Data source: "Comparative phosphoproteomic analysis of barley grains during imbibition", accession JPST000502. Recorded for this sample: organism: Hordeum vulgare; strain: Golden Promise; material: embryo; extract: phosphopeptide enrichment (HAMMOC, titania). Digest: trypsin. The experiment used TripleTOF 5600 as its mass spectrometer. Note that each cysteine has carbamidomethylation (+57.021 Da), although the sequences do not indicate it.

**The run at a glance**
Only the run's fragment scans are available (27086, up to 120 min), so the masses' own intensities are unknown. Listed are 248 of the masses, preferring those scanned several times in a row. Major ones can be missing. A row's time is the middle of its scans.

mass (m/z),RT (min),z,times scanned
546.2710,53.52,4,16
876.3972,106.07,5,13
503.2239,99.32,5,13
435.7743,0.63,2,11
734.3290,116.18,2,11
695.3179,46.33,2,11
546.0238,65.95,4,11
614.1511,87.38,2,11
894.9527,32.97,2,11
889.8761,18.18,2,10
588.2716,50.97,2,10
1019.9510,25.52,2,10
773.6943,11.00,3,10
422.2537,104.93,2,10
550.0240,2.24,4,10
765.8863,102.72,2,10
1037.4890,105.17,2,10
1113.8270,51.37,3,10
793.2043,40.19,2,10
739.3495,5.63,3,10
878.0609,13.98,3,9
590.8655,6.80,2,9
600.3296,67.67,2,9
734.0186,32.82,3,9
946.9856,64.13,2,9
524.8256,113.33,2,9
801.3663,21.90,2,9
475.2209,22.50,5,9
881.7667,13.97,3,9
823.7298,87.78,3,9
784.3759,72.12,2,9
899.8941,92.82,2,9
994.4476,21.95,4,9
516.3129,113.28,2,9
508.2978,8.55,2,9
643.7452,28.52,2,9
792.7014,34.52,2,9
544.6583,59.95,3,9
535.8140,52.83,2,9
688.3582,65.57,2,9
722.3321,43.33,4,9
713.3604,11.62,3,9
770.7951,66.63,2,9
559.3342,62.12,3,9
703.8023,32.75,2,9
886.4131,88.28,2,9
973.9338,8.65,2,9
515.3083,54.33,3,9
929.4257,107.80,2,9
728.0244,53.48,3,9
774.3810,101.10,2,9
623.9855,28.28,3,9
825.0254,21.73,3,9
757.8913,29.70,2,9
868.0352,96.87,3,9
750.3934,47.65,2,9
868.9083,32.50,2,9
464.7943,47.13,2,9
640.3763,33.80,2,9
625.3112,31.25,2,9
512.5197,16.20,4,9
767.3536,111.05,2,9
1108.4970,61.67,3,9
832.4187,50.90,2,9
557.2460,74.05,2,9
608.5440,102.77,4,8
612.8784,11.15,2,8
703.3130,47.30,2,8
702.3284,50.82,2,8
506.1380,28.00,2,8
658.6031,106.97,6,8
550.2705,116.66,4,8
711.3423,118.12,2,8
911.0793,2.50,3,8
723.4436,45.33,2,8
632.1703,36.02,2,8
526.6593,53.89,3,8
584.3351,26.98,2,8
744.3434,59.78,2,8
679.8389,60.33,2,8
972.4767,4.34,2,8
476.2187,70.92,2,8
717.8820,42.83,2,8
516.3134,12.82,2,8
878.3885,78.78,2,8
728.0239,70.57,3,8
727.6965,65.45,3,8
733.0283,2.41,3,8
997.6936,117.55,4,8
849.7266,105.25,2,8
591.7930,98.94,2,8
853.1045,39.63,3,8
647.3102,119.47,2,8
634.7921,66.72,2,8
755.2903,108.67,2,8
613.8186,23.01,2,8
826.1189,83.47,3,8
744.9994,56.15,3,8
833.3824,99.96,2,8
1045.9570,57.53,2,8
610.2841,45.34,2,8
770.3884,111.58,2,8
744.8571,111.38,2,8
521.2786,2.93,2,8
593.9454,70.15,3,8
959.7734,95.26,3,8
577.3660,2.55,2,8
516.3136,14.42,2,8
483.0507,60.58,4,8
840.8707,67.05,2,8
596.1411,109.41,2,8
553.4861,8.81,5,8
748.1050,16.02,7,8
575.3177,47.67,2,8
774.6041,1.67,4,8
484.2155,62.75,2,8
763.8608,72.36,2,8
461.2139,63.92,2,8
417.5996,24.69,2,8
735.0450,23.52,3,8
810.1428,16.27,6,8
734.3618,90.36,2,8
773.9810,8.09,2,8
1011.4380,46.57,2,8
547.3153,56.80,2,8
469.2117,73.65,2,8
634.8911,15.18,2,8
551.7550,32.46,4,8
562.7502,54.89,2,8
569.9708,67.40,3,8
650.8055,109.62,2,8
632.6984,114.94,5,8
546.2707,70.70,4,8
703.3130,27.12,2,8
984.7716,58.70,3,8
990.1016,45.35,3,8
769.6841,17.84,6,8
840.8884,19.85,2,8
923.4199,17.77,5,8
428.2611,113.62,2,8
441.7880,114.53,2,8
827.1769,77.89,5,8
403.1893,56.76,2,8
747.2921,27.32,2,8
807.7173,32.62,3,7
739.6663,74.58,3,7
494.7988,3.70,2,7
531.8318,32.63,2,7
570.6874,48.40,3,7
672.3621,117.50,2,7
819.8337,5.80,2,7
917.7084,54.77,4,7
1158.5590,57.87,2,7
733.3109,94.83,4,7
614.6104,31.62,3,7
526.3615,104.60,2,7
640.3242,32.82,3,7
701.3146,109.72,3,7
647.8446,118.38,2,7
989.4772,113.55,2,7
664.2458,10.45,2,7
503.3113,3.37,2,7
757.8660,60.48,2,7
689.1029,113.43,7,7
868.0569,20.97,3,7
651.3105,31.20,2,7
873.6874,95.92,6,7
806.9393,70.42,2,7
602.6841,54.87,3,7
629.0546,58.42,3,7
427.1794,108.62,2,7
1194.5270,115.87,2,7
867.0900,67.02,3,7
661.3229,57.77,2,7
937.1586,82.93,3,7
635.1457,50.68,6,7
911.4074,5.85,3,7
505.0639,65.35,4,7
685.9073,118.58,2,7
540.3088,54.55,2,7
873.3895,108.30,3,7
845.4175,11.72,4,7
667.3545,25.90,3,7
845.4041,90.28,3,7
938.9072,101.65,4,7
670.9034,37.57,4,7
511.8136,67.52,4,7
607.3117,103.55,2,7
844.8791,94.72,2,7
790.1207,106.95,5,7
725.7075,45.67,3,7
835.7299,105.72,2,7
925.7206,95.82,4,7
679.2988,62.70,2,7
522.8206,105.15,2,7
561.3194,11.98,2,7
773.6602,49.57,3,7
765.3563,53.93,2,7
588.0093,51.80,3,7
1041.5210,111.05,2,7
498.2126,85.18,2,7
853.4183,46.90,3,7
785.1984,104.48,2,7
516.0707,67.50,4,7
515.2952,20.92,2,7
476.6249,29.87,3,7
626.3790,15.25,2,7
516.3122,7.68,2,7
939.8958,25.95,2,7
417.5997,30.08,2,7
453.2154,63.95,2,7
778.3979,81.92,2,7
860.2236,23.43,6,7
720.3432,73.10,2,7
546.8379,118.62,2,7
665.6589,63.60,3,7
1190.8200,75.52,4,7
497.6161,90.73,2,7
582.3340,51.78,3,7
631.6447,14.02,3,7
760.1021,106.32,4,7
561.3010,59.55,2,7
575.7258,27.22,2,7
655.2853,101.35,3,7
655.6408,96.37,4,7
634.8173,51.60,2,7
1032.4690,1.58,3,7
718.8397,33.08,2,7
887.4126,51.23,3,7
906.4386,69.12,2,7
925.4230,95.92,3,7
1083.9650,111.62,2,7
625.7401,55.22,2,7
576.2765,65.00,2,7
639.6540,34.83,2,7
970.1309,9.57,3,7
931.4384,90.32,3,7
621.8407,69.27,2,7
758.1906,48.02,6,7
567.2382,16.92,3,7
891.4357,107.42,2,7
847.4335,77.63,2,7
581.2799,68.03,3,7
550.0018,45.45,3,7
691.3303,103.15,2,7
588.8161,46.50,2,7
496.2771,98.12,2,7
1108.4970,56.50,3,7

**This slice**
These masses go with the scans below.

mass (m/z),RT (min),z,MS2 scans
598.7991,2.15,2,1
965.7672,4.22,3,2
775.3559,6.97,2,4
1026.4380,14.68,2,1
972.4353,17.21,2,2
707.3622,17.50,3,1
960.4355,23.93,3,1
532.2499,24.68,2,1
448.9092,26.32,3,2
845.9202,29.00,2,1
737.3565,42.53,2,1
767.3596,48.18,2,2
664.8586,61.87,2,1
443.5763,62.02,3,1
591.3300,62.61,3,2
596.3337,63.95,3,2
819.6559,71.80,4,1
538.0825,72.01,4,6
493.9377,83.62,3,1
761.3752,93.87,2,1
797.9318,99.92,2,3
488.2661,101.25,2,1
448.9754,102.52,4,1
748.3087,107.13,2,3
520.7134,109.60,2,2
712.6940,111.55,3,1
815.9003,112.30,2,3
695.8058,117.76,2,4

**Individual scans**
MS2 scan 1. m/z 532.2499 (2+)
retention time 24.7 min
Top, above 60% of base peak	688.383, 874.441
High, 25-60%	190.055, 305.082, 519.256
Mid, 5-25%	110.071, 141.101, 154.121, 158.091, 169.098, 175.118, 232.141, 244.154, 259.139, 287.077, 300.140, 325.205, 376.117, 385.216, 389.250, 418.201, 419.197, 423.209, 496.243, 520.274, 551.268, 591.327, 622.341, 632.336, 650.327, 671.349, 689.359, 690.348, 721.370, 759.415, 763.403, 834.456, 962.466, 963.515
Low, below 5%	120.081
Peptide: [+42.0106]-M[+15.9949]DAPAMLTR (very high, 99%)
Ion assignments:
141.101  internal AP-CO
158.091  y1-NH3+
169.098  internal AP
175.118  y1+
190.055  b1+
259.139  y2-NH3+
305.082  b2+
376.117  b3+
389.250  y3+
591.327  y5+
671.349  y6-NH3+
688.383  y6+
759.415  y7+
874.441  y8+
Looks chimeric with: VADHAGVALAGLTADGR (3+), giving y2+ 232.141, y4+ 418.201, y6+ 632.336, b7+ 650.327, y7+ 689.359

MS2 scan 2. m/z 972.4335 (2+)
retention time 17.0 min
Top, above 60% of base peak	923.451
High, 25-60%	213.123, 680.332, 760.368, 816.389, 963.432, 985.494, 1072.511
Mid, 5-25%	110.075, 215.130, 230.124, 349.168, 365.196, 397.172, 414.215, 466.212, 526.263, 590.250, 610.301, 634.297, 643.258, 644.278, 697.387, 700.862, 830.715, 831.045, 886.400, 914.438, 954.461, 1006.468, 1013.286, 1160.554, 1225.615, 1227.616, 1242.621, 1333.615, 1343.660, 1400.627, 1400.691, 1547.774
Peptide: S[+79.9663]QTFGTGISPAHPSSGHPV (high, 85%)
Ion assignments:
680.332  y7+
700.862  y15++
816.389  b17-H3PO4++
923.451  prec-H3PO4++
963.432  prec-H2O++
985.494  y10+
1072.511  y11+
1242.621  y13+
1343.660  y14+
1400.691  y15+
1547.774  y16+

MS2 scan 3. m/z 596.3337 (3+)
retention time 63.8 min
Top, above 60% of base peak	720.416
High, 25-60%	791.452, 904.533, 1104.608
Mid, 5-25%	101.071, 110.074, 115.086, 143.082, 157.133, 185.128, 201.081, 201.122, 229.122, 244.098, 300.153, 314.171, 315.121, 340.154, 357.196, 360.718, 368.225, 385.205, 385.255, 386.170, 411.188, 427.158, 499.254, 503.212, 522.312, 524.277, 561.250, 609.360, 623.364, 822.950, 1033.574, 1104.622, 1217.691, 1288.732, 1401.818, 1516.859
Peptide: AAQDIALAELAPTHPIR (very high, 99%)
Ion assignments:
101.071  imm. Q
110.074  imm. H
115.086  a2+
143.082  b2+
157.133  internal IA-CO
185.128  internal IA
300.153  internal DIA
314.171  internal LAE
360.718  y6++
368.225  y3-NH3+
385.205  internal ALAE
385.255  y3+
386.170  b4+
499.254  b5+
522.312  y4+
609.360  y11++
623.364  y5+
720.416  y6+
791.452  y7+
822.950  y15++
904.533  y8+
1033.574  y9+
1104.622  y10+
1217.691  y11+
1288.732  y12+
1401.818  y13+
1516.859  y14+

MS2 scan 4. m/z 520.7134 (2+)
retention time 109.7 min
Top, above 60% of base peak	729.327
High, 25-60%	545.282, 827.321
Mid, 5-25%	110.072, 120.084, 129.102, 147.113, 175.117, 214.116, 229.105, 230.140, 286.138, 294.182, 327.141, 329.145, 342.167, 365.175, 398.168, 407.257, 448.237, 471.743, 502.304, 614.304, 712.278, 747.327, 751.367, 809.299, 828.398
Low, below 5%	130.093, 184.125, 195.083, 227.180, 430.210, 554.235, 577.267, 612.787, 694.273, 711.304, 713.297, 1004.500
Peptide: GGVDS[+79.9663]PSWR (very high, 99%)
Ion assignments:
175.117  y1+
214.116  b3+
329.145  b4+
365.175  y6-H3PO4++
398.168  b5-H3PO4+
448.237  y3+
545.282  y4+
614.304  y5-H3PO4+
694.273  y5-H2O+
712.278  y5+
729.327  y6-H3PO4+
809.299  y6-H2O+
827.321  y6+
828.398  y7-H3PO4+

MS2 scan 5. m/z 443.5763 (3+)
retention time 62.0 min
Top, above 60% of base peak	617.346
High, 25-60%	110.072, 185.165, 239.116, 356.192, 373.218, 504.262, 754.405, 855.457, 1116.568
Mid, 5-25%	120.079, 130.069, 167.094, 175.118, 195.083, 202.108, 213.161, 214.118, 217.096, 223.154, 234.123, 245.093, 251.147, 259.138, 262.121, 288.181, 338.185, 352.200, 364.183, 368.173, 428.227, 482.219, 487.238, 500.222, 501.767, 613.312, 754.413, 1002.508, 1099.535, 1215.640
Peptide: LVNFTHIMPTR (low, 50%); LVNFTHLMPTR (low, 50%)
Leucine and isoleucine cannot be told apart here.
Ion assignments for the first candidate:
110.072  imm. H
120.079  imm. F
175.118  y1+
185.165  a2+
213.161  b2+
214.118  internal VN
234.123  internal NF-CO
239.116  internal TH
259.138  y2-NH3+
262.121  internal NF
352.200  internal THI
356.192  y3-NH3+
373.218  y3+
428.227  y7++
487.238  y4-NH3+
501.767  y8++
504.262  y4+
617.346  y5+
754.405  y6+
855.457  y7+
1002.508  y8+
1099.535  y9-NH3+
1116.568  y9+
1215.640  y10+

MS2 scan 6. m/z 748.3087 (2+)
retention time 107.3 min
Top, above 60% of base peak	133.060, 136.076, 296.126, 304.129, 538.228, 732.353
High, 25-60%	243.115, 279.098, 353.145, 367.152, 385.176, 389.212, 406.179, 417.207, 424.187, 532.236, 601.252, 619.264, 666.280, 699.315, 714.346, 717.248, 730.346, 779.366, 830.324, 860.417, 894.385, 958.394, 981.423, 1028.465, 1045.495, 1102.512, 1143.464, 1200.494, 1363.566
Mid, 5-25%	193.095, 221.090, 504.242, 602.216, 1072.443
Peptide: S[+79.9663]FSLSDLQNAGYN (moderate, 80%); SFS[+79.9663]LSDLQNAGYN (very low, 15%)
The site of the modification is ambiguous.
Ion assignments for the first candidate:
133.060  y1+
136.076  imm. Y
193.095  internal GY-CO
221.090  internal GY
279.098  y2-NH3+
296.126  y2+
304.129  b3-H3PO4+
353.145  y3+
417.207  b4-H3PO4+
424.187  y4+
504.242  b5-H3PO4+
538.228  y5+
602.216  b5+
619.264  b6-H3PO4+
666.280  y6+
699.315  prec-H3PO4++
717.248  b6+
732.353  b7-H3PO4+
779.366  y7+
830.324  b7+
860.417  b8-H3PO4+
894.385  y8+
958.394  b8+
981.423  y9+
1045.495  b10-H3PO4+
1072.443  b9+
1102.512  b11-H3PO4+
1143.464  b10+
1200.494  b11+
1363.566  b12+

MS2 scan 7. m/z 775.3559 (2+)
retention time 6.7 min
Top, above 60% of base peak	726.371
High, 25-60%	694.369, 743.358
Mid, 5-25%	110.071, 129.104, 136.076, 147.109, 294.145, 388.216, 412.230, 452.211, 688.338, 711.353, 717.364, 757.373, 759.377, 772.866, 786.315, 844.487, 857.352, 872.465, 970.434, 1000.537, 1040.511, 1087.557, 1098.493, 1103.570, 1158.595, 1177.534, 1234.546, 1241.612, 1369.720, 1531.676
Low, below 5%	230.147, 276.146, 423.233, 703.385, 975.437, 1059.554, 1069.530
Peptide: RVSS[+79.9663]FEALQSAM[+15.9949]K (moderate, 70%); RVS[+79.9663]SFEALQSAM[+15.9949]K (very low, 30%)
The site of the modification is ambiguous.
Ion assignments for the first candidate:
230.147  y2-CH4SO+
294.145  y2+
388.216  y4-CH4SO+
412.230  b4-H3PO4+
452.211  y4+
688.338  b6-H3PO4+
726.371  prec-H3PO4++
743.358  prec-CH4SO++
759.377  b7-H3PO4+
786.315  b6+
857.352  b7+
872.465  b8-H3PO4+
970.434  b8+
1040.511  y9+
1087.557  b10-H3PO4+
1098.493  b9+
1158.595  b11-H3PO4+

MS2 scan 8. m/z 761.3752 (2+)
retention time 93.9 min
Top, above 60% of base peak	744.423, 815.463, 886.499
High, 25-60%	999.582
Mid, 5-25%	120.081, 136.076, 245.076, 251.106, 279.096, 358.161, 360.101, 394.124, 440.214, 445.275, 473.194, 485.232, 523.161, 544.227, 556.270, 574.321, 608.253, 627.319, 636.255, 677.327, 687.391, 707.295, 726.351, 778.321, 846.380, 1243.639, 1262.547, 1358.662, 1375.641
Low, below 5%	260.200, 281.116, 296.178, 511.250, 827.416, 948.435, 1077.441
Peptide: YDDELAAGLENAIK (very high, 99%)
Ion assignments:
136.076  imm. Y
245.076  internal DE
251.106  a2+
260.200  y2+
279.096  b2+
358.161  internal DEL
360.101  internal DDE
394.124  b3+
445.275  y4+
523.161  b4+
574.321  y5+
608.253  a5+
636.255  b5+
687.391  y6+
707.295  b6+
744.423  y7+
778.321  b7+
815.463  y8+
886.499  y9+
948.435  b9+
999.582  y10+
1243.639  y12+
1262.547  b12+
1358.662  y13+
1375.641  b13+

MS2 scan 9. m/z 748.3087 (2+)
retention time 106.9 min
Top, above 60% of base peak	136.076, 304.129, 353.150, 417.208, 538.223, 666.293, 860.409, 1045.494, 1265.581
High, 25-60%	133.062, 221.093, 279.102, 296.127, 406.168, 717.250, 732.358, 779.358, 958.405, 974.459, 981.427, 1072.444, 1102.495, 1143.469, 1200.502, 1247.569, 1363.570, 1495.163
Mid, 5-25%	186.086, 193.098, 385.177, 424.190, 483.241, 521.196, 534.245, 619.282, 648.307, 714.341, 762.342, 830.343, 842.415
Peptide: S[+79.9663]FSLSDLQNAGYN (moderate, 65%); SFS[+79.9663]LSDLQNAGYN (very low, 20%); SFSLS[+79.9663]DLQNAGYN (very low, 10%)
The site of the modification is ambiguous.
Ion assignments for the first candidate:
133.062  y1+
136.076  imm. Y
193.098  internal GY-CO
221.093  internal GY
279.102  y2-NH3+
296.127  y2+
304.129  b3-H3PO4+
353.150  y3+
417.208  b4-H3PO4+
424.190  y4+
521.196  y5-NH3+
538.223  y5+
619.282  b6-H3PO4+
666.293  y6+
717.250  b6+
732.358  b7-H3PO4+
762.342  y7-NH3+
779.358  y7+
830.343  b7+
860.409  b8-H3PO4+
958.405  b8+
974.459  b9-H3PO4+
981.427  y9+
1045.494  b10-H3PO4+
1072.444  b9+
1143.469  b10+
1200.502  b11+
1265.581  b12-H3PO4+
1363.570  b12+

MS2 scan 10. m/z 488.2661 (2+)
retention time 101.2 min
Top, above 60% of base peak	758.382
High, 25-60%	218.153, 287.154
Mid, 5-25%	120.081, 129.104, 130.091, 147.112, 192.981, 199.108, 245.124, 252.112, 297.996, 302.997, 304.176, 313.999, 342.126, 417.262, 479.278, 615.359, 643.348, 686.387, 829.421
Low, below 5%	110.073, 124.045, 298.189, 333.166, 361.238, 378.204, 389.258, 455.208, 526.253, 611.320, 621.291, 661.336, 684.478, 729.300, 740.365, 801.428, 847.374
Peptide: FRLPEDAK (high, 95%)
Ion assignments:
120.081  imm. F
129.104  y1-H2O+
147.112  y1+
218.153  y2+
287.154  b2-NH3+
304.176  b2+
417.262  b3+
615.359  a5+
643.348  b5+
740.365  b6-H2O+
758.382  b6+
801.428  a7+
829.421  b7+

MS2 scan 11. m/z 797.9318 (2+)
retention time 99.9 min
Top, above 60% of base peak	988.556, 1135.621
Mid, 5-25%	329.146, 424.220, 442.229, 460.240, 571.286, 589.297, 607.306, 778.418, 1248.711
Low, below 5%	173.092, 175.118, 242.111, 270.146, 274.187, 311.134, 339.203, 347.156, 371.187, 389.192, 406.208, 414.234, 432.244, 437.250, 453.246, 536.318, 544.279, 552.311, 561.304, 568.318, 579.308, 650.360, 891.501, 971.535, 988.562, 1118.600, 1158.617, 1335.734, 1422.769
Peptide: ATSSIFPLQNVYVR (very high, 99%)
Ion assignments:
173.092  b2+
175.118  y1+
242.111  b3-H2O+
274.187  y2+
329.146  b4-H2O+
339.203  internal PLQ
347.156  b4+
432.244  a5+
437.250  y3+
442.229  b5-H2O+
453.246  internal PLQN
460.240  b5+
536.318  y4+
552.311  internal PLQNV
568.318  y9++
579.308  a6+
589.297  b6-H2O+
607.306  b6+
650.360  y5+
778.418  y6+
891.501  y7+
971.535  y8-NH3+
988.556  y8+
1118.600  y9-NH3+
1135.621  y9+
1158.617  b11+
1248.711  y10+
1335.734  y11+
1422.769  y12+

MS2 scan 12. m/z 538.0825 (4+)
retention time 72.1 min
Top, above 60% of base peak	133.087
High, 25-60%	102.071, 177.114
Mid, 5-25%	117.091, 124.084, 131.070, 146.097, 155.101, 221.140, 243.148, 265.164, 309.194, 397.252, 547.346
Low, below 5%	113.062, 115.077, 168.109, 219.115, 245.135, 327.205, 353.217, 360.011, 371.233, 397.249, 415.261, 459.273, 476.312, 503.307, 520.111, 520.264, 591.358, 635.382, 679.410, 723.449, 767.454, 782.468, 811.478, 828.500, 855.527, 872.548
Peptide: unknown

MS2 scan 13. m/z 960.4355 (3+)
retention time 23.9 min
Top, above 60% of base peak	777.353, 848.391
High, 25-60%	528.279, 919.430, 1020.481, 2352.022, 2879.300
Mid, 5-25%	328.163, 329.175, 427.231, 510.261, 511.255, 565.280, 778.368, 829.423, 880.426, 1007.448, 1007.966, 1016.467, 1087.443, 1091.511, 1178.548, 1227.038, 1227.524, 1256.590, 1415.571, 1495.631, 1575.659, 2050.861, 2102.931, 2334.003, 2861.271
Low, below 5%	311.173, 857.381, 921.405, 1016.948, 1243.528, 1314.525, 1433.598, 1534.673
Peptide: AQQVTPGFGAGGNAQDDSSATAAPDSMTAR (high, 90%)
Ion assignments:
328.163  b3+
427.231  b4+
510.261  b5-H2O+
511.255  b5-NH3+
528.279  b5+
565.280  y5+
777.353  y7+
829.423  b8+
848.391  y8+
919.430  y9+
1016.948  y22-H2O++
1020.481  y10+
1091.511  y11+
1178.548  y12+
1227.038  y26++
1256.590  b14+
1495.631  y15+
2050.861  y22+
2102.931  b23+
2334.003  y25-H2O+
2352.022  y25+
2879.300  prec+

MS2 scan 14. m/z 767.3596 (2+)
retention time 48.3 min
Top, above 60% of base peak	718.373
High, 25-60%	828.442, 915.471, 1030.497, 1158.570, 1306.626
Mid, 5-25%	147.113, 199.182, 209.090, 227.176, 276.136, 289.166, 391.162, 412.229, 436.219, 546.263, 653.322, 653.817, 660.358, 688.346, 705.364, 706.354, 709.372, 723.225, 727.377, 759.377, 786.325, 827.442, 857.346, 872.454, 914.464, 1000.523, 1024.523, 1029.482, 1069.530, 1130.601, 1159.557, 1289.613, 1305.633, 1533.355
Peptide: RVSS[+79.9663]FEALQSAMK (low, 60%); RVS[+79.9663]SFEALQSAMK (very low, 35%)
The site of the modification is ambiguous.
Ion assignments for the first candidate:
147.113  y1+
412.229  b4-H3PO4+
436.219  y4+
546.263  y5-H2O+
688.346  b6-H3PO4+
718.373  prec-H3PO4++
759.377  b7-H3PO4+
786.325  b6+
857.346  b7+
872.454  b8-H3PO4+
1000.523  b9-H3PO4+
1024.523  y9+
1158.570  b11-H3PO4+
1289.613  b12-H3PO4+

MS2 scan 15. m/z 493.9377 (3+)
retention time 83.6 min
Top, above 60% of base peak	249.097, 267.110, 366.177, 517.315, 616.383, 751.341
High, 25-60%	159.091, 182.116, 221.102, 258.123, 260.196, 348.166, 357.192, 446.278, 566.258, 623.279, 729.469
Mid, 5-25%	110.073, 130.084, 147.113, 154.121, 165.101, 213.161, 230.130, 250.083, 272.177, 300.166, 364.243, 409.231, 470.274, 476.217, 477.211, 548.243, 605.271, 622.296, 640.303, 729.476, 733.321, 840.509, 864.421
Peptide: EHVEAGQIVAWLK (very high, 99%)
Ion assignments:
110.073  imm. H
130.084  y1-NH3+
147.113  y1+
159.091  imm. W
213.161  internal IV
230.130  internal AW-CO
249.097  b2-H2O+
258.123  internal AW
260.196  y2+
267.110  b2+
348.166  b3-H2O+
357.192  internal VAW
366.177  b3+
446.278  y3+
470.274  internal IVAW
477.211  b4-H2O+
517.315  y4+
548.243  b5-H2O+
566.258  b5+
605.271  b6-H2O+
616.383  y5+
623.279  b6+
729.469  y6+
733.321  b7-H2O+
751.341  b7+
864.421  b8+

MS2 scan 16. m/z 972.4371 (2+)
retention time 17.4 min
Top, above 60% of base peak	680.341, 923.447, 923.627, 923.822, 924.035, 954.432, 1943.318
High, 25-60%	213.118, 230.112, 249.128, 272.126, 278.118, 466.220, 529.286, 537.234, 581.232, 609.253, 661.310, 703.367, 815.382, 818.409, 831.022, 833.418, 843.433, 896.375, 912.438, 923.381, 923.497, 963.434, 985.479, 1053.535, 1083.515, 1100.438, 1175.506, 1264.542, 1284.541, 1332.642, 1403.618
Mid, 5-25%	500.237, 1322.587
Peptide: SQTFGTGIS[+79.9663]PAHPSSGHPV (low, 45%); S[+79.9663]QTFGTGISPAHPSSGHPV (very low, 15%)
The site of the modification is ambiguous.
Ion assignments for the first candidate:
680.341  y7+
923.447  prec-H3PO4++
963.434  prec-H2O++
985.479  y10+
1264.542  b12+
1322.587  y13+

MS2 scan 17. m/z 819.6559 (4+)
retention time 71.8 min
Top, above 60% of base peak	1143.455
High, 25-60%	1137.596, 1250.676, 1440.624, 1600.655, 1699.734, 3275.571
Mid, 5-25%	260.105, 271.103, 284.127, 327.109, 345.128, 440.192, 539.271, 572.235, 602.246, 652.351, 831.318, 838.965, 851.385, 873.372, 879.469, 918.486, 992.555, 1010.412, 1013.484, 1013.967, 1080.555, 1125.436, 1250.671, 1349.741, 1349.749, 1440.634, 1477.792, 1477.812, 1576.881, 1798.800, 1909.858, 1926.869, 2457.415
Peptide: ATEIAIVTHGSGIVQVVCPSIPSGAGGDHGHHD (high, 90%)
Ion assignments:
260.105  internal VC
271.103  y2+
284.127  b3-H2O+
572.235  y12++
602.246  y5+
831.318  y8+
918.486  b18++
1013.484  y20++
1080.555  b11+
1125.436  y12-H2O+
1137.596  b12+
1143.455  y12+
1250.676  b13+
1349.741  b14+
1440.624  y15+
1477.792  b15+
1576.881  b16+
1600.655  y16+
1699.734  y17+
1798.800  y18+
1909.858  y19-NH3+
1926.869  y19+

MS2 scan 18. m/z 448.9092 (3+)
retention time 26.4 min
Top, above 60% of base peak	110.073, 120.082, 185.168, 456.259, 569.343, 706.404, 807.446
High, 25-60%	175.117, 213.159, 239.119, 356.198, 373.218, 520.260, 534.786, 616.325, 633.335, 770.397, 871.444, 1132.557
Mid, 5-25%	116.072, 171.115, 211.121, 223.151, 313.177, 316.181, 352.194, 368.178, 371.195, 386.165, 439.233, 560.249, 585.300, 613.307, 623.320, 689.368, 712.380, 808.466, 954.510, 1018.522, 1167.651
Peptide: LVNFTHIM[+15.9949]PTR (low, 50%); LVNFTHLM[+15.9949]PTR (low, 50%)
Leucine and isoleucine cannot be told apart here.
Ion assignments for the first candidate:
110.073  imm. H
120.082  imm. F
175.117  y1+
185.168  a2+
213.159  b2+
356.198  y3-NH3+
373.218  y3+
456.259  b4-H2O+
520.260  y4+
569.343  y5-CH4SO+
616.325  y10++
633.335  y5+
706.404  y6-CH4SO+
712.380  b6+
770.397  y6+
807.446  b7-H2O+
871.444  y7+
954.510  y8-CH4SO+
1018.522  y8+
1132.557  y9+

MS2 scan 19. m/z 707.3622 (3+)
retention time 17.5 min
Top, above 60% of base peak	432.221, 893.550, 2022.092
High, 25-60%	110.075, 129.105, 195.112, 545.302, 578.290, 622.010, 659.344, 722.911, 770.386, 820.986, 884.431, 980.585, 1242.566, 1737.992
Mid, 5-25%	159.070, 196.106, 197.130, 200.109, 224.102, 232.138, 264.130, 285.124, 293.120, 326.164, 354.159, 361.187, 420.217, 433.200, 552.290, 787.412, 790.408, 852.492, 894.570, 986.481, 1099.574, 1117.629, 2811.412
Peptide: ASGS[+79.9663]PPVPVMHSPPRPVTVK (moderate, 75%); AS[+79.9663]GSPPVPVMHSPPRPVTVK (very low, 15%)
The site of the modification is ambiguous.
Ion assignments for the first candidate:
285.124  b4-H3PO4+
578.290  b7-H3PO4+
722.911  y13++
893.550  y8+
980.585  y9+
1117.629  y10+
1737.992  y16+

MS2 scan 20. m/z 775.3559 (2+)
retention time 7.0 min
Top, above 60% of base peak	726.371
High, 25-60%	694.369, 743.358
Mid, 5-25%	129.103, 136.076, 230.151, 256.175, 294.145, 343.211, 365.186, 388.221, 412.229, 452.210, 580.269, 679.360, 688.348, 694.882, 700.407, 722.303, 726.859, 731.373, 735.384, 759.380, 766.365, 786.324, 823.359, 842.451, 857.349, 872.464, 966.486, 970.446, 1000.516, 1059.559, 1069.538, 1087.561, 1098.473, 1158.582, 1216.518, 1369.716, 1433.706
Peptide: RVSS[+79.9663]FEALQSAM[+15.9949]K (high, 85%); RVS[+79.9663]SFEALQSAM[+15.9949]K (very low, 15%)
The site of the modification is ambiguous.
Ion assignments for the first candidate:
129.103  y1-H2O+
256.175  b2+
294.145  y2+
343.211  b3+
365.186  y3+
412.229  b4-H3PO4+
452.210  y4+
580.269  y5+
688.348  b6-H3PO4+
726.371  prec-H3PO4++
743.358  prec-CH4SO++
759.380  b7-H3PO4+
766.365  prec-H2O++
786.324  b6+
857.349  b7+
872.464  b8-H3PO4+
970.446  b8+
1000.516  b9-H3PO4+
1087.561  b10-H3PO4+
1098.473  b9+
1158.582  b11-H3PO4+

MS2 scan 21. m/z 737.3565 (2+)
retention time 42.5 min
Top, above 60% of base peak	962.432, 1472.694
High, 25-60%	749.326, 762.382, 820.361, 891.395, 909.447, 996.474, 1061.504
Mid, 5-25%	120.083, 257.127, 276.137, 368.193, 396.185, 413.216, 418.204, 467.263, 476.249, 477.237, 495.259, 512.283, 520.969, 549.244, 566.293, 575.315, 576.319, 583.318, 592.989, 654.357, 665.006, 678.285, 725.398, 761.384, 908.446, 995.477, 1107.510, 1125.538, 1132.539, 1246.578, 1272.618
Peptide: GVANAVAAAAEMNER (very high, 99%)
Ion assignments:
396.185  b5-NH3+
413.216  b5+
418.204  y3+
495.259  b6-NH3+
512.283  b6+
549.244  y4+
566.293  b7-NH3+
583.318  b7+
654.357  b8+
678.285  y5+
725.398  b9+
749.326  y6+
820.361  y7+
891.395  y8+
908.446  b11-NH3+
962.432  y9+
1061.504  y10+
1132.539  y11+
1246.578  y12+

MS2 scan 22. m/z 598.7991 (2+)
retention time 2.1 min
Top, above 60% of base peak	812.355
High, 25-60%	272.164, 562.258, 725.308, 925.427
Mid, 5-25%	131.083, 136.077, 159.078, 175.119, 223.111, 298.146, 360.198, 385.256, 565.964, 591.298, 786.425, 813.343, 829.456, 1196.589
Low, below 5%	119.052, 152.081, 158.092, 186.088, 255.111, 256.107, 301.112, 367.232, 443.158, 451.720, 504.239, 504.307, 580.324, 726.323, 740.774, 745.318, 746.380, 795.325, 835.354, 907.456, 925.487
Peptide: SALLSYSDNAR (very high, 99%)
Ion assignments:
131.083  a2+
136.077  imm. Y
158.092  y1-NH3+
159.078  b2+
175.119  y1+
186.088  internal NA
272.164  b3+
301.112  internal DNA
360.198  y3+
367.232  b4-H2O+
562.258  y5+
725.308  y6+
795.325  y7-NH3+
812.355  y7+
925.427  y8+
1196.589  prec+

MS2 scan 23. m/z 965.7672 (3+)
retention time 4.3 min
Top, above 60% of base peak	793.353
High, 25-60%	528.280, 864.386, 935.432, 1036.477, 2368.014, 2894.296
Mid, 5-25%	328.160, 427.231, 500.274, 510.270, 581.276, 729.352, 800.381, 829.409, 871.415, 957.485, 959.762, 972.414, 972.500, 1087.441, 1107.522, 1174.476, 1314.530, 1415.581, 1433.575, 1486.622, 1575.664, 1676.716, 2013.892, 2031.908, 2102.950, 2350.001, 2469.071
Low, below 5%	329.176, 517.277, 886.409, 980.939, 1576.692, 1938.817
Against scan 13, the neutral mass is about 16.00 Da heavier. The peaks in common include scan 13's b3+, b4+, b5+ and b23+. Shifted by that mass: that scan's y5+ to 581.276, y7+ to 793.353, y8+ to 864.386, y9+ to 935.432, y10+ to 1036.477.
Peptide: AQQVTPGFGAGGNAQDDSSATAAPDSM[+15.9949]TAR (high, 90%)
Ion assignments:
328.160  b3+
427.231  b4+
510.270  b5-H2O+
517.277  y5-CH4SO+
528.280  b5+
581.276  y5+
729.352  y7-CH4SO+
793.353  y7+
864.386  y8+
935.432  y9+
957.485  b10+
959.762  prec-H2O+++
1036.477  y10+
1107.522  y11+
1938.817  y20+
2013.892  b22-H2O+
2031.908  b22+
2102.950  b23+
2350.001  y25-H2O+
2368.014  y25+
2469.071  y26+

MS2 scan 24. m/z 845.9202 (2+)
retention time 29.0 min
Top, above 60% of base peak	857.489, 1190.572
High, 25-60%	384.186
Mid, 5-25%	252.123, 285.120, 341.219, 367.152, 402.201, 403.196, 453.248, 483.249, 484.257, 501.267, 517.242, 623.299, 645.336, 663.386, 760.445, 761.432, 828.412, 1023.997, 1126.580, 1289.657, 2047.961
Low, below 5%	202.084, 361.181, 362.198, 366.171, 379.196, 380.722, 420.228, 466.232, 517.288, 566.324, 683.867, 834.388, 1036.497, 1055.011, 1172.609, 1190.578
Peptide: NSTVVPGGGAIDM[+15.9949]EISK (high, 90%)
Ion assignments:
202.084  b2+
285.120  b3-H2O+
384.186  b4-H2O+
402.201  b4+
453.248  internal PGGGAI
483.249  b5-H2O+
501.267  b5+
623.299  y5+
645.336  y13++
834.388  y7-NH3+
1036.497  y10+
1126.580  y12-CH4SO+
1190.572  y12+
1289.657  y13+

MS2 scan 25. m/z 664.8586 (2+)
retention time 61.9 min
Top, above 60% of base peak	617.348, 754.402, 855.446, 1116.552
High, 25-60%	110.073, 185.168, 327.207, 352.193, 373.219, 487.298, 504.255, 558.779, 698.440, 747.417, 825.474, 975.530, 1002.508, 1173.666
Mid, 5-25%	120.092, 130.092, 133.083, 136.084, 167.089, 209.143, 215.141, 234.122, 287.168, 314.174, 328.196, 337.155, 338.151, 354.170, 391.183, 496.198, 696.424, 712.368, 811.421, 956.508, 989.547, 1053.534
Peptide: LVNFTHIMPTR (low, 50%); LVNFTHLMPTR (low, 50%)
Leucine and isoleucine cannot be told apart here.
Ion assignments for the first candidate:
110.073  imm. H
185.168  a2+
327.207  b3+
373.219  y3+
504.255  y4+
558.779  y9++
617.348  y5+
712.368  b6+
754.402  y6+
825.474  b7+
855.446  y7+
956.508  b8+
1002.508  y8+
1053.534  b9+
1116.552  y9+

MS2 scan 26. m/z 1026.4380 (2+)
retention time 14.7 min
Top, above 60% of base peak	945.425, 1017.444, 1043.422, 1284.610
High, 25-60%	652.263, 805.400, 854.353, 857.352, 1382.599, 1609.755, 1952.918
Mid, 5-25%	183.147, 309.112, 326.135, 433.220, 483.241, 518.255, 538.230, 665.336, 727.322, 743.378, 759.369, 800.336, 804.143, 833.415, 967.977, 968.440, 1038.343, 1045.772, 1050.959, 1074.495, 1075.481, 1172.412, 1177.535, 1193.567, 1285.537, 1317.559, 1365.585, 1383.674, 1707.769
Peptide: QTN[+0.9840]PNNPLEGEGS[+79.9663]LSGNSR (very low, 35%); QTNPNNPLEGEGSLS[+79.9663]GNSR with an M+1 precursor (very low, 30%); Q[+0.9840]TNPNNPLEGEGS[+79.9663]LSGNSR (very low, 5%); QTNPNN[+0.9840]PLEGEGS[+79.9663]LSGNSR (very low, 5%)
Ion assignments for the first candidate:
433.220  y4+
538.230  b5-H2O+
652.263  b6-H2O+
759.369  y8-H3PO4+
800.336  y7+
857.352  y8+
945.425  y10-H3PO4+
1017.444  prec-H2O++
1043.422  y10+
1074.495  y11-H3PO4+
1177.535  b11-H2O+
1284.610  y13-H3PO4+
1285.537  y12+
1365.585  y13-NH3+
1382.599  y13+
1609.755  y16-H3PO4+

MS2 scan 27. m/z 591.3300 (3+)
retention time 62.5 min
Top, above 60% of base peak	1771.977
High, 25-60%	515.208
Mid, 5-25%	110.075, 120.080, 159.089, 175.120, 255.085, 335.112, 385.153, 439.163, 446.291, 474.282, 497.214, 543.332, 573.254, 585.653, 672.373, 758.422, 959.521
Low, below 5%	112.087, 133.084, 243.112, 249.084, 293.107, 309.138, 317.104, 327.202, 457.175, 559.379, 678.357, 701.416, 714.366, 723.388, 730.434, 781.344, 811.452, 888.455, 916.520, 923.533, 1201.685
Peptide: RGLFIGGGWREPTLGR (high, 90%)
Ion assignments:
112.087  imm. R-NH3
120.080  imm. F
159.089  imm. W
175.120  y1+
446.291  a4+
474.282  b4+
543.332  y5+
585.653  prec-NH3+++
672.373  y6+
701.416  b7+
723.388  y13++
758.422  b8+
811.452  y7-NH3+
1771.977  prec+

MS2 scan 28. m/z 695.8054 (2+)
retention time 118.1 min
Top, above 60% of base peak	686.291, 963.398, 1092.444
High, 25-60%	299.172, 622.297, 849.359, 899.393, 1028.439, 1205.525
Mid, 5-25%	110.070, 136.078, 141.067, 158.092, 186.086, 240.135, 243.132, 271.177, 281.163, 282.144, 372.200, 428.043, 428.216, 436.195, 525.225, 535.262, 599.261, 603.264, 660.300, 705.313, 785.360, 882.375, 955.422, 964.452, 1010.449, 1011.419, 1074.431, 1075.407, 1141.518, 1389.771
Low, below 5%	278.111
Peptide: NALENYSYNM[+15.9949]R (very high, 99%)
Ion assignments:
136.078  imm. Y
158.092  a2+
186.086  b2+
243.132  internal LE
271.177  a3+
278.111  internal NY
281.163  b3-H2O+
282.144  b3-NH3+
299.172  b3+
372.200  y3-CH4SO+
428.216  b4+
436.195  y3+
525.225  b5-NH3+
535.262  y4-CH4SO+
599.261  y4+
603.264  y9++
622.297  y5-CH4SO+
686.291  y5+
705.313  b6+
785.360  y6-CH4SO+
849.359  y6+
955.422  b8+
963.398  y7+
1028.439  y8-CH4SO+
1074.431  y8-H2O+
1075.407  y8-NH3+
1092.444  y8+
1205.525  y9+

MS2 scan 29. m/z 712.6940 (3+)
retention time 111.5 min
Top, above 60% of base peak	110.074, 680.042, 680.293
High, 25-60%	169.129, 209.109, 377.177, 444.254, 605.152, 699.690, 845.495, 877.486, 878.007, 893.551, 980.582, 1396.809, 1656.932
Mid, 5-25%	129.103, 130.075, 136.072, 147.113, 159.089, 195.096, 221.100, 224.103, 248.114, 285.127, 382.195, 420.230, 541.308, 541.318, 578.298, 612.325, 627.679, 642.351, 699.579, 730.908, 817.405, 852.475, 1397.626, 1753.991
Peptide: ASGS[+79.9663]PPVPVM[+15.9949]HSPPRPVTVK (moderate, 65%); AS[+79.9663]GSPPVPVM[+15.9949]HSPPRPVTVK (very low, 20%)
The site of the modification is ambiguous.
Ion assignments for the first candidate:
110.074  imm. H
129.103  y1-H2O+
147.113  y1+
578.298  b7-H3PO4+
680.042  prec-H3PO4+++
730.908  y13++
845.495  y16-CH4SO++
877.486  y16++
893.551  y8+
980.582  y9+
1396.809  y13-CH4SO+
1656.932  y15+
1753.991  y16+

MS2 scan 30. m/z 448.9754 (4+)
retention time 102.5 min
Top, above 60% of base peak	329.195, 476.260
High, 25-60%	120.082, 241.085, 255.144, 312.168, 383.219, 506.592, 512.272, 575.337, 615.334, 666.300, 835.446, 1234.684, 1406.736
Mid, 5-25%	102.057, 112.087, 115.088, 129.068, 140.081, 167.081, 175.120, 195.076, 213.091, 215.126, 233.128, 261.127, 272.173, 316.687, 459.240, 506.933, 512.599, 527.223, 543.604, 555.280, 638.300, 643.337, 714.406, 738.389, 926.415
Peptide: EEQGDSRRPYVFGPR (very high, 99%)
Ion assignments:
102.057  a1+
112.087  imm. R-NH3
120.082  imm. F
175.120  y1+
233.128  internal PY-CO
241.085  b2-H2O+
255.144  y2-NH3+
261.127  internal PY
272.173  y2+
312.168  y3-NH3+
329.195  y3+
383.219  y9+++
459.240  y4-NH3+
476.260  y4+
512.272  y13+++
555.280  y14+++
575.337  y5+
738.389  y6+
835.446  y7+
1234.684  y10+
1406.736  y12+

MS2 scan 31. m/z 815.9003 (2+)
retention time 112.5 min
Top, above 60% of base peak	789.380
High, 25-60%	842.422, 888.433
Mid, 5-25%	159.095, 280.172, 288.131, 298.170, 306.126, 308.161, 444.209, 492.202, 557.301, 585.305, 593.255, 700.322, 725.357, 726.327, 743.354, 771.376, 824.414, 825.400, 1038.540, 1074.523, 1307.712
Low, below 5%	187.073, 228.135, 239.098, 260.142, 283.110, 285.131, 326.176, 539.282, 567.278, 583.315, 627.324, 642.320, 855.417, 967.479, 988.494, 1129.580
Peptide: LNTDIGEVPVTWTDA (very high, 99%)
Ion assignments:
187.073  y2-H2O+
228.135  b2+
288.131  internal TW
306.126  y3+
444.209  b4+
492.202  y4+
539.282  b5-H2O+
557.301  b5+
585.305  internal PVTWT
593.255  y5+
725.357  b7-H2O+
726.327  b7-NH3+
743.354  b7+
771.376  y7-H2O+
789.380  y7+
824.414  b8-H2O+
825.400  b8-NH3+
842.422  b8+
888.433  y8+
1038.540  b10+
1074.523  y10+

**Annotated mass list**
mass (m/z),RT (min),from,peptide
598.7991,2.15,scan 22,SALLSYSDNAR
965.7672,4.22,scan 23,AQQVTPGFGAGGNAQDDSSATAAPDSM[+15.9949]TAR
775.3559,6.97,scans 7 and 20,RVSS[+79.9663]FEALQSAM[+15.9949]K (site uncertain)
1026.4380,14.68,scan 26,QTN[+0.9840]PNNPLEGEGS[+79.9663]LSGNSR (only a guess)
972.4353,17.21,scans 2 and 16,S[+79.9663]QTFGTGISPAHPSSGHPV
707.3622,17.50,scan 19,ASGS[+79.9663]PPVPVMHSPPRPVTVK (site uncertain)
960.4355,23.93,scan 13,AQQVTPGFGAGGNAQDDSSATAAPDSMTAR
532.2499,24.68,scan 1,[+42.0106]-M[+15.9949]DAPAMLTR
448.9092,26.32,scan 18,LVNFTHIM[+15.9949]PTR (I or L uncertain)
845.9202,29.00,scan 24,NSTVVPGGGAIDM[+15.9949]EISK
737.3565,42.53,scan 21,GVANAVAAAAEMNER
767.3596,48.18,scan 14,RVSS[+79.9663]FEALQSAMK (site uncertain)
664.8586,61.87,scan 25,LVNFTHIMPTR (I or L uncertain)
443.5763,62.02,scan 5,LVNFTHIMPTR (I or L uncertain)
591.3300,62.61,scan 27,RGLFIGGGWREPTLGR
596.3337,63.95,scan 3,AAQDIALAELAPTHPIR
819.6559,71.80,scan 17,ATEIAIVTHGSGIVQVVCPSIPSGAGGDHGHHD
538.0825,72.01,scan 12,unlabelled
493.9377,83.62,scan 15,EHVEAGQIVAWLK
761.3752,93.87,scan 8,YDDELAAGLENAIK
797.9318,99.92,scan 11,ATSSIFPLQNVYVR
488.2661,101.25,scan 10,FRLPEDAK
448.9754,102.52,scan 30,EEQGDSRRPYVFGPR
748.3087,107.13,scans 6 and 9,S[+79.9663]FSLSDLQNAGYN (site uncertain)
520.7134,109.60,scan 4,GGVDS[+79.9663]PSWR
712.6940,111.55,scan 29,ASGS[+79.9663]PPVPVM[+15.9949]HSPPRPVTVK (site uncertain)
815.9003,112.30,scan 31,LNTDIGEVPVTWTDA
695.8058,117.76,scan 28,NALENYSYNM[+15.9949]R